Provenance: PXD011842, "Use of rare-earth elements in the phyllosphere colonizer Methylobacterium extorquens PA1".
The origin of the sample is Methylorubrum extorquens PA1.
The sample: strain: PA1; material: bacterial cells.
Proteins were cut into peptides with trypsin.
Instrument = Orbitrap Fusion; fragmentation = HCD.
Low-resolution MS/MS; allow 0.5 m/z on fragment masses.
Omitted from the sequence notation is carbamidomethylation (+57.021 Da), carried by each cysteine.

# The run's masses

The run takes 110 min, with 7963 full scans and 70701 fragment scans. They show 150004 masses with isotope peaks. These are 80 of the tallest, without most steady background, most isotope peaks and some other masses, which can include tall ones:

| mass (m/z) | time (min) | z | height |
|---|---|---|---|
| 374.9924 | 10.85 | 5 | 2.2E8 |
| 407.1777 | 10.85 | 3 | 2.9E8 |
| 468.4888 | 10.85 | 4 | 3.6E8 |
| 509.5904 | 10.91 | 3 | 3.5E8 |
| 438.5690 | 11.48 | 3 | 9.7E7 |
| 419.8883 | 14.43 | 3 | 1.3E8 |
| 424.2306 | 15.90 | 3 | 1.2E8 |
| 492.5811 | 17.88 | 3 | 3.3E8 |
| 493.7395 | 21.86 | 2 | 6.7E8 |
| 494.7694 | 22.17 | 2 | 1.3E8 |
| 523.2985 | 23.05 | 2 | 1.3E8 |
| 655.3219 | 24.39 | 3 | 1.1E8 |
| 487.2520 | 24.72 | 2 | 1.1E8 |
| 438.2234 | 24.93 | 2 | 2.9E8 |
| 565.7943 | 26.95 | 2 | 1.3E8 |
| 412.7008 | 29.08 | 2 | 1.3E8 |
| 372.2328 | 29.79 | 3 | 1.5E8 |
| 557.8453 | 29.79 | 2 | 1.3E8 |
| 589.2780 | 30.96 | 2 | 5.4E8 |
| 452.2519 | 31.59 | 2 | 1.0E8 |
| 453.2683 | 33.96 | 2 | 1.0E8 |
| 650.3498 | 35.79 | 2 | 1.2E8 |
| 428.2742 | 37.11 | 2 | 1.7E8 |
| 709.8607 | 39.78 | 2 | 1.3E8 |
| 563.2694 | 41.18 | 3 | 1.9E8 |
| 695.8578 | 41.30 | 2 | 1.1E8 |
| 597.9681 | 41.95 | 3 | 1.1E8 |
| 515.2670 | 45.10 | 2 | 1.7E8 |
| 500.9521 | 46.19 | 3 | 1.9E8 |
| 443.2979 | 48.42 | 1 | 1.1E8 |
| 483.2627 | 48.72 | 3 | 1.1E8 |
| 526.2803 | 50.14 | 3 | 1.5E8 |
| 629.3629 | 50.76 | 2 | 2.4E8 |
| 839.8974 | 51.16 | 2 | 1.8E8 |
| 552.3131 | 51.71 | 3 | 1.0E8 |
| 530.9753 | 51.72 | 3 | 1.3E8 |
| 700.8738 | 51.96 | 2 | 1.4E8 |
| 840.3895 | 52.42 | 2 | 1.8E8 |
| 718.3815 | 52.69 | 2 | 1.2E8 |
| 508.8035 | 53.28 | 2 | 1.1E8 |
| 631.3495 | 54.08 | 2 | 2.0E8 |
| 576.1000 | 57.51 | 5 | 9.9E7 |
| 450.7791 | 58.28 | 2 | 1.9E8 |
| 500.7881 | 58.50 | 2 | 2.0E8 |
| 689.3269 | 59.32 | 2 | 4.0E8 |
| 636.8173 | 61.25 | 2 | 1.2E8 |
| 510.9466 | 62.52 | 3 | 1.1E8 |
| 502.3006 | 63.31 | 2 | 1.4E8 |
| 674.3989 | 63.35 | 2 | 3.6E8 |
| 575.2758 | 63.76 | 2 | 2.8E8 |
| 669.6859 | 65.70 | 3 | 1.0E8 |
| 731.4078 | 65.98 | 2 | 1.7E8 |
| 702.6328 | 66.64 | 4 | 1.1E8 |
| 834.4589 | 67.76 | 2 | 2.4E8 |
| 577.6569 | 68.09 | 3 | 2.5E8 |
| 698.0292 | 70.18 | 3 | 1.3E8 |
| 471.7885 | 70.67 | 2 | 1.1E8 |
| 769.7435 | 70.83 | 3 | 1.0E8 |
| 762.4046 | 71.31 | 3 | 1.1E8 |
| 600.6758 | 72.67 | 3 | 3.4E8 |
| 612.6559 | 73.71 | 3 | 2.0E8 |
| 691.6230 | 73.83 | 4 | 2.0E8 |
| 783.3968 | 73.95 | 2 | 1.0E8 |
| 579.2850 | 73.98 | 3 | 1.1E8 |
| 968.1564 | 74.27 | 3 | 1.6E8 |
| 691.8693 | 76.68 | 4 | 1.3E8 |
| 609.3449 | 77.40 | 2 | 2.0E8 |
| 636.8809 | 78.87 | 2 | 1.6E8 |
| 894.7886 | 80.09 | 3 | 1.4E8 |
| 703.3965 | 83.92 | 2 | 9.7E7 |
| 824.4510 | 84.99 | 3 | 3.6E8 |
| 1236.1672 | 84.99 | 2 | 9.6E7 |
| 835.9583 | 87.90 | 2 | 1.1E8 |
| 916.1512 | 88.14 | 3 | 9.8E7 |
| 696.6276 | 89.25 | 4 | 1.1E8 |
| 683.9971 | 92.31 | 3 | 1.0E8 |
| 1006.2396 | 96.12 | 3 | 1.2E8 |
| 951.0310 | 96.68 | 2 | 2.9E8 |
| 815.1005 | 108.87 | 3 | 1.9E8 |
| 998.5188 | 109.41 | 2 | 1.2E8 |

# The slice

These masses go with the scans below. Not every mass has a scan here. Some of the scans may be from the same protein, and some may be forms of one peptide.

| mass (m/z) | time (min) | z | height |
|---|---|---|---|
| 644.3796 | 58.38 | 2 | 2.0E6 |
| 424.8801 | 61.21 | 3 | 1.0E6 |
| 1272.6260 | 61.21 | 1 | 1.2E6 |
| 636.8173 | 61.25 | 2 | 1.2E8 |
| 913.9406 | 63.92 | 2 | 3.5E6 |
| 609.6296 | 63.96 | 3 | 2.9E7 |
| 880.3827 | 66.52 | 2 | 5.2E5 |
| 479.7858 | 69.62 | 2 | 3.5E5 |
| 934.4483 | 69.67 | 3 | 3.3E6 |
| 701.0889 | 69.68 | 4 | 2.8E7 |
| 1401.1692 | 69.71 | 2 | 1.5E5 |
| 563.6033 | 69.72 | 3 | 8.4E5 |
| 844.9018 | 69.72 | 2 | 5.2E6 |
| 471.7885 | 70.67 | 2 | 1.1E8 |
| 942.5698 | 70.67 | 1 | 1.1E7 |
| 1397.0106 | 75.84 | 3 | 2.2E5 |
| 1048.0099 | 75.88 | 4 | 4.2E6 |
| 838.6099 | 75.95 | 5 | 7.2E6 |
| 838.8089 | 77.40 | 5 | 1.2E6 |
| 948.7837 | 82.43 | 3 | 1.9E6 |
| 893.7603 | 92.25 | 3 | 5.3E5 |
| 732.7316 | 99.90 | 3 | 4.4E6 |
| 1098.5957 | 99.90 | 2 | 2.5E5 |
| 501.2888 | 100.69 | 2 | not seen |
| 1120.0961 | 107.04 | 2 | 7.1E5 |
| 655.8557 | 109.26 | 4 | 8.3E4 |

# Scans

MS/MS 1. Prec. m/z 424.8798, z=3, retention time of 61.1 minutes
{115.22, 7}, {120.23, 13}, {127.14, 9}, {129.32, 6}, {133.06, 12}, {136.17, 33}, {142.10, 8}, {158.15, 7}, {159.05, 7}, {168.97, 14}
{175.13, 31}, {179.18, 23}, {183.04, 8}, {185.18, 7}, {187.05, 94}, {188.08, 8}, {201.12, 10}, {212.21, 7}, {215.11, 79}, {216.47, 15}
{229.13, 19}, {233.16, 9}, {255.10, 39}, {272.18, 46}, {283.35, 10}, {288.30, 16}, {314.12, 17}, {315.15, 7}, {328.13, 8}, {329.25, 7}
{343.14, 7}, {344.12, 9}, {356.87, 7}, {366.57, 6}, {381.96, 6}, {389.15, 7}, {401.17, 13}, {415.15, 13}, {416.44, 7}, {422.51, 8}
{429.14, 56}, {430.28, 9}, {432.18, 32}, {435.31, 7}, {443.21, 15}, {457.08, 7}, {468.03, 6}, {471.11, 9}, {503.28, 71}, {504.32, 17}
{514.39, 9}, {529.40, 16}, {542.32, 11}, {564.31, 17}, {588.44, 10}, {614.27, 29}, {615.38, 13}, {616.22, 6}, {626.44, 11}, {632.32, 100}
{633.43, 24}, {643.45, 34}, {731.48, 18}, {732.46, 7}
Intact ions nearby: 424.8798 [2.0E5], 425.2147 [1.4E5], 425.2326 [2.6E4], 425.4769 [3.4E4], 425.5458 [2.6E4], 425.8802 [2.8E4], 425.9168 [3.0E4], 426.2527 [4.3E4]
Possible peptides:
1. DVVDIVEACPR [very high]
Protein: CoA ester lyase (mclA, P71503, Methylorubrum extorquens)
Identified fragments: 158.15 = y1-NH3+; 175.13 = y1+; 187.05 = a2+; 215.11 = b2+; 272.18 = y2+; 314.12 = b3+; 401.17 = a4+; 415.15 = y3-NH3+; 429.14 = b4+; 430.28 = b4+ isotope; 432.18 = y3+; 503.28 = y4+; 504.32 = y4+ isotope; 542.32 = b5+; 614.27 = y5-H2O+; 615.38 = y5-H2O+ isotope; 632.32 = y5+; 633.43 = y5+ isotope; 731.48 = y6+; 732.46 = y6+ isotope

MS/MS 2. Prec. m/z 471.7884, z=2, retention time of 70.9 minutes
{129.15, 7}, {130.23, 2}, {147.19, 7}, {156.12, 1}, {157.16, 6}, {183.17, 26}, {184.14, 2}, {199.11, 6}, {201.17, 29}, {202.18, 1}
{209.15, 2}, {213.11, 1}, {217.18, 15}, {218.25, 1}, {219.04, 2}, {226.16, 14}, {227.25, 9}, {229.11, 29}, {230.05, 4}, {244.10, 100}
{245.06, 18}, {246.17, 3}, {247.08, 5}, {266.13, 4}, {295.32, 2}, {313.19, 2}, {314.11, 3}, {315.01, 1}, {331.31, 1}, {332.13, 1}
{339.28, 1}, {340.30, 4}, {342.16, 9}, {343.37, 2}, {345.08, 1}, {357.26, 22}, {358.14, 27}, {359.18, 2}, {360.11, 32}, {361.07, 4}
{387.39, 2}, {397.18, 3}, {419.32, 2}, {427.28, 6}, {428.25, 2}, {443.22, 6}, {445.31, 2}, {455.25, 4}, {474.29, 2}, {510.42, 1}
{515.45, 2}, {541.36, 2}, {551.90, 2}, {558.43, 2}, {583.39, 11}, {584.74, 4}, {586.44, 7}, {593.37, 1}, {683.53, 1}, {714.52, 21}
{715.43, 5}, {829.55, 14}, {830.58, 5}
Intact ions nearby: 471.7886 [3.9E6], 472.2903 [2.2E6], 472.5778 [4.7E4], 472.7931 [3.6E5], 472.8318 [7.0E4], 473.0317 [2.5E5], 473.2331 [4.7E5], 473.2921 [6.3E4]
Possible peptides:
1. LDMILIPK [very high]
Protein: CoA ester lyase (mclA, P71503, Methylorubrum extorquens)
Identified fragments: 129.15 = y1-H2O+; 147.19 = y1+; 201.17 = a2+; 226.16 = y2-H2O+; 229.11 = b2+; 244.10 = y2+; 340.30 = y3-NH3+; 342.16 = b3-H2O+; 357.26 = y3+; 358.14 = y6++; 360.11 = b3+; 361.07 = b3+ isotope; 445.31 = a4+; 455.25 = b4-H2O+; 583.39 = y5+; 586.44 = b5+; 714.52 = y6+; 715.43 = y6+ isotope; 829.55 = y7+; 830.58 = y7+ isotope

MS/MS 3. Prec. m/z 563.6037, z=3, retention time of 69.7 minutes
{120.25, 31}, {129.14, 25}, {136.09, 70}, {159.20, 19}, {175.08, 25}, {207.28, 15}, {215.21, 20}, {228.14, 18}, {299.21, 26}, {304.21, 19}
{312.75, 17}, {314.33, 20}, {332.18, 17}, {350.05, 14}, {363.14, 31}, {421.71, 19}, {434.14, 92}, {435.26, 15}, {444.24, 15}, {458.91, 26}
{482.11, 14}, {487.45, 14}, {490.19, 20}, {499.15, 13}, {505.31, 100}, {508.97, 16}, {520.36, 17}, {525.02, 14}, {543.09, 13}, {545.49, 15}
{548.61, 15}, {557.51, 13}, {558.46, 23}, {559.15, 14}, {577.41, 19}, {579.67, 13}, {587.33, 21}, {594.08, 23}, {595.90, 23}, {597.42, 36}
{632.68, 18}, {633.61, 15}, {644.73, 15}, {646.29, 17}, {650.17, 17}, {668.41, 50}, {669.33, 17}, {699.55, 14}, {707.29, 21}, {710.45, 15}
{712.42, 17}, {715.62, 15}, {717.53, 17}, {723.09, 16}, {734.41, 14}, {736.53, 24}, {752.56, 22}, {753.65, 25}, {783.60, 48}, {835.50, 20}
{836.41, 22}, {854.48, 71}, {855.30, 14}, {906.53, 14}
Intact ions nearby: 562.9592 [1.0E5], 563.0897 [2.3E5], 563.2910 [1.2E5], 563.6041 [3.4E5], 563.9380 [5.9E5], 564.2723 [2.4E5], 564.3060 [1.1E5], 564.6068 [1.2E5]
Possible peptides:
1. LEAMSFGVADYAASTR [very high]
Protein: CoA ester lyase (mclA, P71503, Methylorubrum extorquens)
Identified fragments: 120.25 = immonium F; 136.09 = immonium Y; 175.08 = y1+; 215.21 = a2+; 314.33 = b3+; 363.14 = y3+; 434.14 = y4+; 435.26 = y4+ isotope; 505.31 = y5+; 579.67 = y11++; 668.41 = y6+; 669.33 = y6+ isotope; 736.53 = b7+; 783.60 = y7+; 835.50 = b8+; 854.48 = y8+; 855.30 = y8+ isotope; 906.53 = b9+

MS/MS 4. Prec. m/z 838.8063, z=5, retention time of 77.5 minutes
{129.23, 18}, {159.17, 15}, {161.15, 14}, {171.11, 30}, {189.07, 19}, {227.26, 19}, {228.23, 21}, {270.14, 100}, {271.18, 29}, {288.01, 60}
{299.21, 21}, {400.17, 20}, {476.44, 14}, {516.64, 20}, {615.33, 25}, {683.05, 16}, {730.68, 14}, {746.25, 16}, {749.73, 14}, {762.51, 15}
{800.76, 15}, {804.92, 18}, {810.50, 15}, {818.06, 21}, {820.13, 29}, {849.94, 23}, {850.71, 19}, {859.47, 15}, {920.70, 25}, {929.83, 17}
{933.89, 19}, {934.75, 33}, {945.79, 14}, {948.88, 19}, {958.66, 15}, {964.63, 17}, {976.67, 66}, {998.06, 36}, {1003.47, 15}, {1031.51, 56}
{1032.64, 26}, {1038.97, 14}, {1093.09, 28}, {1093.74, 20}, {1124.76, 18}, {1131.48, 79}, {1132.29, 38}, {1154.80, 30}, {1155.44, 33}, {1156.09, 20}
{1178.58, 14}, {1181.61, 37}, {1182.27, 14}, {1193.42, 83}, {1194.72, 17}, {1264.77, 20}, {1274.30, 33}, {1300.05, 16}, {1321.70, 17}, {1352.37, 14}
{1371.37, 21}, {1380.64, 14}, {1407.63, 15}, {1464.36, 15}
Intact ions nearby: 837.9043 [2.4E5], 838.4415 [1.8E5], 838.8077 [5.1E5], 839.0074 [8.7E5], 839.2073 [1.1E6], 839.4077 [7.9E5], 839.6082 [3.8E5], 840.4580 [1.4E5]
Possible peptides:
1. STVIGGVNADYSVLTDKDEAGN(+0.98)RQTHWQDPWLFAQNR [very low]
2. STVIGGVN(+0.98)ADYSVLTDKDEAGNRQTHWQDPWLFAQNR [very low]
3. STVIGGVNADYSVLTDKDEAGNRQ(+0.98)THWQDPWLFAQNR [very low]
4. STVIGGVNADYSVLTDKDEAGNR(+0.98)QTHWQDPWLFAQNR [very low]
Localization is not certain.
Protein: CoA ester lyase (mclA, P71503, Methylorubrum extorquens), if the peptide is right
Identified fragments for the first candidate: 159.17 = immonium W; 161.15 = a2+; 171.11 = b2-H2O+; 189.07 = b2+; 270.14 = b3-H2O+; 288.01 = b3+; 400.17 = y3-NH3+ or b9++; 849.94 = y13++; 934.75 = y7+; 976.67 = y24+++; 1031.51 = y8+; 1032.64 = y8+ isotope; 1093.09 = y27+++; 1131.48 = y28+++; 1154.80 = y29+++; 1274.30 = y10+; 1300.05 = y21++; 1407.63 = y23++; 1464.36 = y24++

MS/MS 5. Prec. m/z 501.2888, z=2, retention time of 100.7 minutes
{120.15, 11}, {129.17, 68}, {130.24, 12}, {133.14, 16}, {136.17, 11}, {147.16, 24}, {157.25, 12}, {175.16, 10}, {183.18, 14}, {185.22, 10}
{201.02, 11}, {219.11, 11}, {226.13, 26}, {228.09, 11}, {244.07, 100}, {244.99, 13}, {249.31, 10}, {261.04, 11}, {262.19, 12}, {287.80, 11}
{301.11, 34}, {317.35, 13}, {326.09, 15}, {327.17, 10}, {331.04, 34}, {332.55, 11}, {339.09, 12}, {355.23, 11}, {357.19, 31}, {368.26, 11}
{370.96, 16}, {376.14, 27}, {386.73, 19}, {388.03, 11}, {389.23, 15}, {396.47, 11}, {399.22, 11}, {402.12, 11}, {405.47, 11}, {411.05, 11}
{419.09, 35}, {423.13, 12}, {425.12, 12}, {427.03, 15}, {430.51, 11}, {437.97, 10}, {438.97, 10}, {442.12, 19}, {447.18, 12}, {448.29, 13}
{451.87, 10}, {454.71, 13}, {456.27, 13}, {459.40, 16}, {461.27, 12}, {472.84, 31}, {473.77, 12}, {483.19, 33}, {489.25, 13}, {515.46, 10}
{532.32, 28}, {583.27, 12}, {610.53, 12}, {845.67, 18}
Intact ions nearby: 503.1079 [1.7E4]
Relative to scan 2, the neutral mass is about 59.00 Da heavier. Shared peaks include scan 2's y1+, y3+ and y5+. Shifted by that mass: scan 2's b3+ to 419.09.
Possible peptides:
1. (+43.01)-LDM(+15.99)ILIPK [high]
Protein: CoA ester lyase (mclA, P71503, Methylorubrum extorquens)
Identified fragments: 129.17 = a1+; 147.16 = y1+; 157.25 = b1+; 226.13 = y2-H2O+; 244.07 = y2+ or a2+; 357.19 = y3+; 419.09 = b3+; 532.32 = b4+; 583.27 = y5+; 845.67 = y7+

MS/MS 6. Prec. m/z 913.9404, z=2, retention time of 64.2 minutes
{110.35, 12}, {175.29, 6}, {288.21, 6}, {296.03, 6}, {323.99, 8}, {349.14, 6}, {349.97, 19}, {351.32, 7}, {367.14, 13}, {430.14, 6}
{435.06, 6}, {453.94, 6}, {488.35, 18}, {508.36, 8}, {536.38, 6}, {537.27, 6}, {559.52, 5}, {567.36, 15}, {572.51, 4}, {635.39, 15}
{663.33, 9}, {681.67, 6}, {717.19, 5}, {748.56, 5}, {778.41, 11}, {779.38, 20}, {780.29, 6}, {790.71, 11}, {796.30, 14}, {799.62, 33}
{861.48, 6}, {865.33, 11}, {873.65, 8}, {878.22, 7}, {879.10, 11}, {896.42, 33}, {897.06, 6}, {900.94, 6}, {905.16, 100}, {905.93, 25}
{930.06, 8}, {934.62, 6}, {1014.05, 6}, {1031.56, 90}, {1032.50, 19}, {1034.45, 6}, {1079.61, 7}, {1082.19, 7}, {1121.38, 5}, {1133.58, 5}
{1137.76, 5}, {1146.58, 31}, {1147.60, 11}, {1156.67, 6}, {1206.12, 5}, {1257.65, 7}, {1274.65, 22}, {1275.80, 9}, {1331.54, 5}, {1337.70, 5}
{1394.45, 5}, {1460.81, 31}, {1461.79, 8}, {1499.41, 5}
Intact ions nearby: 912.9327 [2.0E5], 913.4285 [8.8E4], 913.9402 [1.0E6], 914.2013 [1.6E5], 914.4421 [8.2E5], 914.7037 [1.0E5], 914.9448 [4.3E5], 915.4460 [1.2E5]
Possible peptides:
1. QTHWQDPWLFAQNR [very high]
Protein: CoA ester lyase (mclA, P71503, Methylorubrum extorquens)
Identified fragments: 110.35 = immonium H; 175.29 = y1+; 349.14 = b3-H2O+; 349.97 = b3-NH3+; 367.14 = b3+; 488.35 = y4+; 536.38 = b4-NH3+; 635.39 = y5+; 663.33 = b5-H2O+; 748.56 = y6+; 778.41 = b6-H2O+; 779.38 = b6-NH3+; 780.29 = b6-NH3+ isotope; 796.30 = b6+; 799.62 = y12++; 865.33 = a7+; 905.16 = p-H2O++; 934.62 = y7+; 1031.56 = y8+; 1032.50 = y8+ isotope; 1079.61 = b8+; 1146.58 = y9+; 1147.60 = y9+ isotope; 1257.65 = y10-NH3+; 1274.65 = y10+; 1275.80 = y10+ isotope; 1460.81 = y11+; 1461.79 = y11+ isotope

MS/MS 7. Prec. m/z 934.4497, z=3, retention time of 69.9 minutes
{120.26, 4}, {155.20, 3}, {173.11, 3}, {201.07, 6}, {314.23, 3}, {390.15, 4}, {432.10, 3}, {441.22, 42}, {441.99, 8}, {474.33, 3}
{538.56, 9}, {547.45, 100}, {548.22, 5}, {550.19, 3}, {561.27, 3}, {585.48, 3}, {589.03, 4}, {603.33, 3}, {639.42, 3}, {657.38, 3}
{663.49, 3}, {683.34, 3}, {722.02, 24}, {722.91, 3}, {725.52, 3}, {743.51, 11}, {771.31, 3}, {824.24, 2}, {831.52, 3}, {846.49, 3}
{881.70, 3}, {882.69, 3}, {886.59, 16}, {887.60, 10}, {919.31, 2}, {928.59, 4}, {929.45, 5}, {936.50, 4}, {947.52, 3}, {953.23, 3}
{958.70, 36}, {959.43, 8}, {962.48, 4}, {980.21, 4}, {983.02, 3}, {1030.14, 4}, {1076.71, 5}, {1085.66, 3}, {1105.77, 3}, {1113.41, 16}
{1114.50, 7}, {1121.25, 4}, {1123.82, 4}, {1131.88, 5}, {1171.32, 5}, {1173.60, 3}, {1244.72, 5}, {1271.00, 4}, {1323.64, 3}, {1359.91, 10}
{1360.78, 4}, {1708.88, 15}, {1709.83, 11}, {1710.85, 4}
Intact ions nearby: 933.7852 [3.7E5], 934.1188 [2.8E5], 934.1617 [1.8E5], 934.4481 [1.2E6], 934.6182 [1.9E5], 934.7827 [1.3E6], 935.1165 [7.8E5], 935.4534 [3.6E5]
Possible peptides:
1. AYGLRPIDGPFGDFSDPDGYTSAARR [high]
Protein: CoA ester lyase (mclA, P71503, Methylorubrum extorquens)
Identified fragments: 120.26 = immonium F; 314.23 = y2-NH3+; 441.22 = y8++; 538.56 = y10-H2O++; 547.45 = y10++; 561.27 = b5+; 722.02 = y13++; 743.51 = a7+; 886.59 = b8+; 887.60 = b8+ isotope; 928.59 = p-H2O+++; 958.70 = y18++; 1113.41 = b21-NH3++; 1121.25 = y21++; 1244.72 = b12+; 1359.91 = b13+; 1360.78 = b13+ isotope; 1708.88 = b16+; 1709.83 = b16+ isotope

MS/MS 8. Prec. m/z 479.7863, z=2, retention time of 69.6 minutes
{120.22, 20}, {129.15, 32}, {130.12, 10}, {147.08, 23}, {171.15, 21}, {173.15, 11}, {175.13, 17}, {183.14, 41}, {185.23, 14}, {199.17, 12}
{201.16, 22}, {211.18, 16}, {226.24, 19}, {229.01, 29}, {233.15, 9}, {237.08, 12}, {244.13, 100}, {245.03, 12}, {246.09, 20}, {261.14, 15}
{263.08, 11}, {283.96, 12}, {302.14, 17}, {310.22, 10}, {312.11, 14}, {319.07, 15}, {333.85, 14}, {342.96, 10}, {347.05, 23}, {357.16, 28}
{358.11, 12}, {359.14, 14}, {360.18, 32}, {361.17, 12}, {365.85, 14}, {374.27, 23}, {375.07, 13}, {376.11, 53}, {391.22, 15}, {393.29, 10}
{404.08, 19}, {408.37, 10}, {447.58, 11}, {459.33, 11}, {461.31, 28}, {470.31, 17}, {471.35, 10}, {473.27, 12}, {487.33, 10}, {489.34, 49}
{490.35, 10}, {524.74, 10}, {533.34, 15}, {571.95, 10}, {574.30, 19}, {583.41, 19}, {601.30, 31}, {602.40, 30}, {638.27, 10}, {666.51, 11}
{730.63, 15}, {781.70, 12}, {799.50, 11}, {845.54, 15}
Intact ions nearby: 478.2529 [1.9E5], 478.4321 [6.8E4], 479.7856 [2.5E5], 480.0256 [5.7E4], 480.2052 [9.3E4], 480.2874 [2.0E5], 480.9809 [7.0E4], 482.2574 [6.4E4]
Compared with scan 2, the neutral mass is about 16.00 Da heavier. The peaks in common include that scan's b2+, y1+, y2+, y3+ and y5+. Moved by the same mass, divided by the ion's charge: scan 2's b3+ to 376.11, y6++ to 365.85, y7+ to 845.54.
Possible peptides:
1. LDM(+15.99)ILIPK [very high]
Protein: CoA ester lyase (mclA, P71503, Methylorubrum extorquens)
Identified fragments: 129.15 = y1-H2O+; 147.08 = y1+; 201.16 = a2+; 229.01 = b2+; 244.13 = y2+; 357.16 = y3+; 365.85 = y6++; 376.11 = b3+; 470.31 = y4+; 489.34 = b4+; 490.35 = b4+ isotope; 583.41 = y5+; 845.54 = y7+

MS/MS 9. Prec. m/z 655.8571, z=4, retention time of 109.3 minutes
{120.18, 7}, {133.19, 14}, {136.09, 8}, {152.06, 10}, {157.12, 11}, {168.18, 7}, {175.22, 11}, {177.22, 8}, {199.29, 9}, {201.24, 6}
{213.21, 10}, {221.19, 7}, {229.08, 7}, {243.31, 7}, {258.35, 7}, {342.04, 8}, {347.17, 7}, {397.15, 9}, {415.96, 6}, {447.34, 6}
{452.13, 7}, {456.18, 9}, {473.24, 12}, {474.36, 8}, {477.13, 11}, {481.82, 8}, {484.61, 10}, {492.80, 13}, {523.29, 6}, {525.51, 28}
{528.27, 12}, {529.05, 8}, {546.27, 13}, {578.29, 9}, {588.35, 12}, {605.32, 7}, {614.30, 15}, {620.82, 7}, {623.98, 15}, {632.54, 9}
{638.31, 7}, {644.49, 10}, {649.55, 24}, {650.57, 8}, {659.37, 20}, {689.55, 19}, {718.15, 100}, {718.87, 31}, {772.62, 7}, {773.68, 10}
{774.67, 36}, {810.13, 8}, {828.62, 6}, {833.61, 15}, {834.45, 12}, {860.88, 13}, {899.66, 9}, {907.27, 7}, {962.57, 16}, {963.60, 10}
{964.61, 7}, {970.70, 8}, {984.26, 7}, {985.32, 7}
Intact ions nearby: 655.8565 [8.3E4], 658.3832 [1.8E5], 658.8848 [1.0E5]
Possible peptides:
1. IGFEVLIETALGMANVEAIATSSKR [very high]
Protein: CoA ester lyase (mclA, P71503, Methylorubrum extorquens)
Identified fragments: 120.18 = immonium F; 157.12 = y1-H2O+; 175.22 = y1+; 447.34 = b4+; 477.13 = y4+; 481.82 = y9++; 528.27 = b5-H2O+; 546.27 = b5+; 578.29 = y5+; 588.35 = y11++; 623.98 = y12++; 649.55 = y6+; 650.57 = y6+ isotope; 659.37 = b6+; 689.55 = y13++; 718.15 = y14++; 772.62 = b7+; 774.67 = y15++; 810.13 = y16++; 833.61 = y8+; 860.88 = y17++; 962.57 = y9+; 963.60 = y9+ isotope

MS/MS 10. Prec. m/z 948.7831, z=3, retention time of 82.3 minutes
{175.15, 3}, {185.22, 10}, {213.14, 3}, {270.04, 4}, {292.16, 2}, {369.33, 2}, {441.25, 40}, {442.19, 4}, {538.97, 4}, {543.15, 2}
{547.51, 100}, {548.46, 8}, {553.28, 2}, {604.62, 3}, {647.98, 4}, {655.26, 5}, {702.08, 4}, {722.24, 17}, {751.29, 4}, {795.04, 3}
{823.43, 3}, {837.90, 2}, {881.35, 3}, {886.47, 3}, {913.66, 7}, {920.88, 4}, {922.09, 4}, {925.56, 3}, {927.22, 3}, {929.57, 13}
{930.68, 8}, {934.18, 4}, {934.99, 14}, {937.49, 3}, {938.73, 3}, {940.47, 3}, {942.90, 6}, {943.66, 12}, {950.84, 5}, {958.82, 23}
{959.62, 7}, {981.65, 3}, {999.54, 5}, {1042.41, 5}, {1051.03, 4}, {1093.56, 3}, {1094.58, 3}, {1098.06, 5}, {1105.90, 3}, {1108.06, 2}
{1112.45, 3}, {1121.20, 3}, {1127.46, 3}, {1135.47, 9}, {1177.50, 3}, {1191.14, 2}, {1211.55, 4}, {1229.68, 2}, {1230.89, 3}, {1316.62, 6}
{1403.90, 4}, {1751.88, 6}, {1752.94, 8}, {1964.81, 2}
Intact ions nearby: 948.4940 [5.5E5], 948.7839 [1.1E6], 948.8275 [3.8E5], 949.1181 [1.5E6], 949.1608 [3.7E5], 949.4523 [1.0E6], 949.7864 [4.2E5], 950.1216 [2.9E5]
Possible peptides: unidentified

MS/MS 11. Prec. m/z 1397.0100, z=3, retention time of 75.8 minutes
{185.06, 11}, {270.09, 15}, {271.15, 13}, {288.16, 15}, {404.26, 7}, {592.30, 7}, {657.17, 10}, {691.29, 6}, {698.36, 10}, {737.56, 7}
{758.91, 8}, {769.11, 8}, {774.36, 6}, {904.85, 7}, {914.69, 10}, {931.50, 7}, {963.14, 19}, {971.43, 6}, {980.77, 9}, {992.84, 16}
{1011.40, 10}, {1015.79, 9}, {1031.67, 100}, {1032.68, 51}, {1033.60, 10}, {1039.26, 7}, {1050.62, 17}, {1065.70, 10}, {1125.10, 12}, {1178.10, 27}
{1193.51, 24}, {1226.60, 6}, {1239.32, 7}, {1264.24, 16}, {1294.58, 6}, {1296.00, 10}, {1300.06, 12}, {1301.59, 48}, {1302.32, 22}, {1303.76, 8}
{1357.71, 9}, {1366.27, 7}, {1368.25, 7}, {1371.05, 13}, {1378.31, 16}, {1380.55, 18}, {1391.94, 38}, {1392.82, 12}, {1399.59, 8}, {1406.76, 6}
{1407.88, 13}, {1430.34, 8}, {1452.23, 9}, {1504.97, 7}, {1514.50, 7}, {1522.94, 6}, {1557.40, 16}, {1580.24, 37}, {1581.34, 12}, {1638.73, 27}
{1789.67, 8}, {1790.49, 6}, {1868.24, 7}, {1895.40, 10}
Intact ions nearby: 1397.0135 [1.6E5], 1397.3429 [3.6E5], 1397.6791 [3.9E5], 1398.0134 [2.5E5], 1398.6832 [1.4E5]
Possible peptides:
1. STVIGGVNADYSVLTDKDEAGNRQTHWQDPWLFAQNR [low]
Protein: CoA ester lyase (mclA, P71503, Methylorubrum extorquens), if the peptide is right
Identified fragments: 270.09 = b3-H2O+; 288.16 = b3+; 1031.67 = y8+; 1032.68 = y8+ isotope; 1301.59 = y34+++; 1368.25 = y36+++; 1580.24 = b29++; 1638.73 = y27++

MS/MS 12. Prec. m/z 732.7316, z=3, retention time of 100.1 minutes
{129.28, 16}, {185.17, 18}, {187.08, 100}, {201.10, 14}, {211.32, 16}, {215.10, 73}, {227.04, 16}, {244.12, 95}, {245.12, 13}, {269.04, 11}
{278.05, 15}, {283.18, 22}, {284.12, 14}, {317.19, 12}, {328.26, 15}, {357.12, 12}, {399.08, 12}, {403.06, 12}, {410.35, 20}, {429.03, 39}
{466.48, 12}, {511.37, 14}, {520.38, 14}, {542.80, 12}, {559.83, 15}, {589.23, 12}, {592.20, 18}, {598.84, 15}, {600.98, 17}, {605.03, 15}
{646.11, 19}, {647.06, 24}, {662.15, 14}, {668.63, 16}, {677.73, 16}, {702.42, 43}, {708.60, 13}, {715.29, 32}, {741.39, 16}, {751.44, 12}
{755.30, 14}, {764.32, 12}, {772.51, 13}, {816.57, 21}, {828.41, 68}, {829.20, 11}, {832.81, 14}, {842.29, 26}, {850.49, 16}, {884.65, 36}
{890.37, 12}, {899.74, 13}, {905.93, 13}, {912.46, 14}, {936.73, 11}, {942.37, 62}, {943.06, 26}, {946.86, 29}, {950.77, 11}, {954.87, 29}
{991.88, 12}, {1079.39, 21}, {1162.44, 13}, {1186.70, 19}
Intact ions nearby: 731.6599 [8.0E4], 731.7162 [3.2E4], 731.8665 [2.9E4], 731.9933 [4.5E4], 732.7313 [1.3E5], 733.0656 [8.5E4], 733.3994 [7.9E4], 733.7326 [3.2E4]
Possible peptides:
1. DVVDIVEACPRLDMILIPK [very high]
Protein: CoA ester lyase (mclA, P71503, Methylorubrum extorquens)
Identified fragments: 187.08 = a2+; 215.10 = b2+; 244.12 = y2+; 357.12 = y3+; 429.03 = b4+; 598.84 = y10++; 828.41 = y14++; 884.65 = y15++; 942.37 = y8+ or y16++; 991.88 = y17++

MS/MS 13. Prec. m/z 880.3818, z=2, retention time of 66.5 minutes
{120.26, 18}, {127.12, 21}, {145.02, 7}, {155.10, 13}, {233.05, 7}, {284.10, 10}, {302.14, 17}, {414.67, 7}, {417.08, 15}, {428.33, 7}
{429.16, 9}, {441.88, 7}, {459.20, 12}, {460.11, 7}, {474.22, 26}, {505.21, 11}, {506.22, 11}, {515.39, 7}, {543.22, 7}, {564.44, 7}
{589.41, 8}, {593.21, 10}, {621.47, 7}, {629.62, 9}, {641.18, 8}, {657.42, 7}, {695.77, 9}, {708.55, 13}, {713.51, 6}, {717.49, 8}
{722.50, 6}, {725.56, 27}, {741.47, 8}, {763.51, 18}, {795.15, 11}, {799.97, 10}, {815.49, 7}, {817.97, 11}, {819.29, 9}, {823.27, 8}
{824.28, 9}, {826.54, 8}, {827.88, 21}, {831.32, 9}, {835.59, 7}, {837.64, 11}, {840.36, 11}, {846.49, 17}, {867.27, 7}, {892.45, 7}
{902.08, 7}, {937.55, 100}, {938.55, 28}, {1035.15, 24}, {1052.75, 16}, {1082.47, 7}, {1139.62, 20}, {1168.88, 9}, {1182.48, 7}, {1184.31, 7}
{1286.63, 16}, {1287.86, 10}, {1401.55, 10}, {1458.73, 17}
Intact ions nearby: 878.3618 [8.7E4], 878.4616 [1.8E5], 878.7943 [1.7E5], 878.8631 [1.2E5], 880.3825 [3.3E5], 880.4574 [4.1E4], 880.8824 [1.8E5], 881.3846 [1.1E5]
Possible peptides:
1. GPFGDFSDPDGYTSAAR [very high]
Protein: CoA ester lyase (mclA, P71503, Methylorubrum extorquens)
Identified fragments: 120.26 = immonium F; 127.12 = a2+; 155.10 = b2+; 284.10 = b3-H2O+; 302.14 = b3+; 474.22 = b5+; 505.21 = y5+; 593.21 = a6+; 621.47 = b6+; 708.55 = b7+; 725.56 = y7+; 840.36 = y8+; 892.45 = a9+; 937.55 = y9+; 938.55 = y9+ isotope; 1052.75 = y10+; 1139.62 = y11+; 1286.63 = y12+; 1401.55 = y13+; 1458.73 = y14+

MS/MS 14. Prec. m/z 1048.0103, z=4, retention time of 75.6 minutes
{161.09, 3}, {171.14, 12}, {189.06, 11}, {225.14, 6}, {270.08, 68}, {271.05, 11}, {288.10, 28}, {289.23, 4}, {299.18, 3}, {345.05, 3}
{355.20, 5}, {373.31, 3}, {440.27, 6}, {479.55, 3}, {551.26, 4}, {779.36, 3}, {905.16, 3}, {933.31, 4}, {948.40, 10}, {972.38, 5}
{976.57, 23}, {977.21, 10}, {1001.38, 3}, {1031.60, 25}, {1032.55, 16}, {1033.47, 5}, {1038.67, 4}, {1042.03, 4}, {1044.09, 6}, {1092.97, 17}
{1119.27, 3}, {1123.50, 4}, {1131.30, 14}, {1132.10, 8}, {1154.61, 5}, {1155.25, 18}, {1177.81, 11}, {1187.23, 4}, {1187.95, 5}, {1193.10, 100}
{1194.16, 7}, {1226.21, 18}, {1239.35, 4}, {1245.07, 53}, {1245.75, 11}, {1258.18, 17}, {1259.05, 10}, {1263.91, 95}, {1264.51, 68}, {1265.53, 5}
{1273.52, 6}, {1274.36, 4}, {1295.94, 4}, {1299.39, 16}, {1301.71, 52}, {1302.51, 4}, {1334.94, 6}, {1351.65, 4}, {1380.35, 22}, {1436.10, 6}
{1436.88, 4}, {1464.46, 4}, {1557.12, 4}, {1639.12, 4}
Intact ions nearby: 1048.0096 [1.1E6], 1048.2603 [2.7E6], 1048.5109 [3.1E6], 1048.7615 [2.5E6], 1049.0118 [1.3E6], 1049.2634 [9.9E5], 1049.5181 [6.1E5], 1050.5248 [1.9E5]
Possible peptides:
1. STVIGGVNADYSVLTDKDEAGNRQTHWQDPWLFAQNR [high]
Protein: CoA ester lyase (mclA, P71503, Methylorubrum extorquens)
Identified fragments: 161.09 = a2+; 171.14 = b2-H2O+; 189.06 = b2+; 270.08 = b3-H2O+; 288.10 = b3+; 373.31 = a4+; 440.27 = b5-H2O+; 976.57 = y24+++; 1031.60 = y8+; 1032.55 = y8+ isotope; 1092.97 = y27+++; 1131.30 = y28+++; 1177.81 = y19++; 1226.21 = y20-H2O++; 1245.07 = y32+++; 1263.91 = y33+++; 1299.39 = y21++; 1301.71 = y34+++

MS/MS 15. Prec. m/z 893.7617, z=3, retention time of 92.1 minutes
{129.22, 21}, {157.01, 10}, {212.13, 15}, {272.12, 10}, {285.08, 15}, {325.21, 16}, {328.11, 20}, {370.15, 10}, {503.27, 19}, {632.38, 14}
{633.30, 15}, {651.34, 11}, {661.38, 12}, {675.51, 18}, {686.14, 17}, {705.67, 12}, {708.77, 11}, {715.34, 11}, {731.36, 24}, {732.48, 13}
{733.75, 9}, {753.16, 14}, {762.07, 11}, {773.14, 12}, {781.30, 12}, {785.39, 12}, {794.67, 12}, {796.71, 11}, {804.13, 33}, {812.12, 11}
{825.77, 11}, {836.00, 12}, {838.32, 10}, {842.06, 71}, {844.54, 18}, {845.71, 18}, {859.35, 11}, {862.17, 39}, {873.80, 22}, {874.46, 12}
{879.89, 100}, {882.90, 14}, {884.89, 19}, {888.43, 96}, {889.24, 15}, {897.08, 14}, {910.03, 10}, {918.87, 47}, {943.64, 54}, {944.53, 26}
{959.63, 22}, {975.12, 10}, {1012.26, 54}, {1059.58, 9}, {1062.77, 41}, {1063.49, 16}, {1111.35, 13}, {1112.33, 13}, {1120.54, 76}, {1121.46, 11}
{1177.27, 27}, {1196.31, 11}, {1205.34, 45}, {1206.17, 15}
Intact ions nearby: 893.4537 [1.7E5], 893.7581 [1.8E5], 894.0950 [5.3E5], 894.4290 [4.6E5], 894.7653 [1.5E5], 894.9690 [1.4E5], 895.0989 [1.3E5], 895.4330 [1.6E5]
Compared with scan 1, this peptide measures about 1406.65 Da heavier. Recurring here: scan 1's y2+, y4+, y5+ and y6+.
Possible peptides:
1. (+43.01)-INGLDTHYMYRDVVDIVEACPR [high]
Protein: CoA ester lyase (mclA, P71503, Methylorubrum extorquens)
Identified fragments: 129.22 = a1+; 157.01 = b1+ or y1-H2O+; 272.12 = y2+; 328.11 = b3+; 503.27 = y4+; 632.38 = y5+; 715.34 = y12++; 731.36 = y6+; 732.48 = y6+ isotope; 762.07 = b12++; 796.71 = y13++; 804.13 = y20+++; 836.00 = b21+++ or y21-H2O+++; 842.06 = y21+++; 844.54 = y7+; 862.17 = y14++; 918.87 = b15++; 943.64 = y15++; 959.63 = y8+; 975.12 = b16++; 1012.26 = y16++; 1062.77 = y17++; 1205.34 = y20++

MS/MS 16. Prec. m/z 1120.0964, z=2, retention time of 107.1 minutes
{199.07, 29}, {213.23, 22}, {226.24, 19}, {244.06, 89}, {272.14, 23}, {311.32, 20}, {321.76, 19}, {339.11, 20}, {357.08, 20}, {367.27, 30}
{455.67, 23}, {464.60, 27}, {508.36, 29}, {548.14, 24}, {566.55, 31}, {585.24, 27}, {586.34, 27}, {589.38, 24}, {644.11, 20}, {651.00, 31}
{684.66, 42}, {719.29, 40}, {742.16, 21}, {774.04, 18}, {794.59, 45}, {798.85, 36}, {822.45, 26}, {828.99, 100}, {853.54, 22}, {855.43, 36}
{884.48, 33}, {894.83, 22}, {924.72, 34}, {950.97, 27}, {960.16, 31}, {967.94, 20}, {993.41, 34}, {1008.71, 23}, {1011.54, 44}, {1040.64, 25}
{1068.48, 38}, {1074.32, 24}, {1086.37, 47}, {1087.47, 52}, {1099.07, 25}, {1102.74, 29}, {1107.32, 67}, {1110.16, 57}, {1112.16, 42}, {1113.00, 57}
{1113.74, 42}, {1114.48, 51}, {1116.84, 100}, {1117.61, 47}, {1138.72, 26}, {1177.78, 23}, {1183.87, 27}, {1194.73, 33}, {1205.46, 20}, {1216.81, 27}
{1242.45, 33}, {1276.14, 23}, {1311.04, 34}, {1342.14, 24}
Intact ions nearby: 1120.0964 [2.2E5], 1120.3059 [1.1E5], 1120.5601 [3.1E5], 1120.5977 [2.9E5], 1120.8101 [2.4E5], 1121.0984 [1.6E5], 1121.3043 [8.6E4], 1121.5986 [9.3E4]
Possible peptides: no reliable match

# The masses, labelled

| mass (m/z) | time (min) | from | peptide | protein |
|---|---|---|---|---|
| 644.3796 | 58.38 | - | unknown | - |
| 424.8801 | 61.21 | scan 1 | DVVDIVEACPR | mclA |
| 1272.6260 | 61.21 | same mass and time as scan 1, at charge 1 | DVVDIVEACPR | mclA |
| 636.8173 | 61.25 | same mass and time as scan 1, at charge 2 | DVVDIVEACPR | mclA |
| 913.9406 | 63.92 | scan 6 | QTHWQDPWLFAQNR | mclA |
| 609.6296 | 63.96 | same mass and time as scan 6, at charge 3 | QTHWQDPWLFAQNR | mclA |
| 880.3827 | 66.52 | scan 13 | GPFGDFSDPDGYTSAAR | mclA |
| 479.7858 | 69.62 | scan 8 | LDM(+15.99)ILIPK | mclA |
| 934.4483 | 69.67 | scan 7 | AYGLRPIDGPFGDFSDPDGYTSAARR | mclA |
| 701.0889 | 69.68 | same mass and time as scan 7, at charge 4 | AYGLRPIDGPFGDFSDPDGYTSAARR | mclA |
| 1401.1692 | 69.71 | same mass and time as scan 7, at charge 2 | AYGLRPIDGPFGDFSDPDGYTSAARR | mclA |
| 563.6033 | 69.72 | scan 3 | LEAMSFGVADYAASTR | mclA |
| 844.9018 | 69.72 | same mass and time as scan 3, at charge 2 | LEAMSFGVADYAASTR | mclA |
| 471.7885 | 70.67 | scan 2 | LDMILIPK | mclA |
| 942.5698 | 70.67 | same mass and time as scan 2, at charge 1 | LDMILIPK | mclA |
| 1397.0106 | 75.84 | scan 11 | STVIGGVNADYSVLTDKDEAGNRQTHWQDPWLFAQNR (uncertain) | mclA, if the peptide is right |
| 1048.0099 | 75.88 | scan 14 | STVIGGVNADYSVLTDKDEAGNRQTHWQDPWLFAQNR | mclA |
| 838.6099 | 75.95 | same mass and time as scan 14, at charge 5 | STVIGGVNADYSVLTDKDEAGNRQTHWQDPWLFAQNR | mclA |
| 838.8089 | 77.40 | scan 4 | STVIGGVNADYSVLTDKDEAGN(+0.98)RQTHWQDPWLFAQNR (only a guess) | mclA, if the peptide is right |
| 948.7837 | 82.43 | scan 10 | unknown | - |
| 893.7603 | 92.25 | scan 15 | (+43.01)-INGLDTHYMYRDVVDIVEACPR | mclA |
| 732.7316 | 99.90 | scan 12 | DVVDIVEACPRLDMILIPK | mclA |
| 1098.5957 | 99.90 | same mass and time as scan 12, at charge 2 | DVVDIVEACPRLDMILIPK | mclA |
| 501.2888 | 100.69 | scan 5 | (+43.01)-LDM(+15.99)ILIPK | mclA |
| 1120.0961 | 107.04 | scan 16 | unknown | - |
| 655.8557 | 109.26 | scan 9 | IGFEVLIETALGMANVEAIATSSKR | mclA |

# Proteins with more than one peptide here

- Scans 1, 2, 3, 5, 6, 7, 8, 9, 12, 13, 14 and 15: 10 peptides of CoA ester lyase (mclA, P71503, Methylorubrum extorquens). These scans cover residues 77-106, 133-173, 176-212 and 219-244 of its 324 residues. Scans 4 and 11 may belong here too.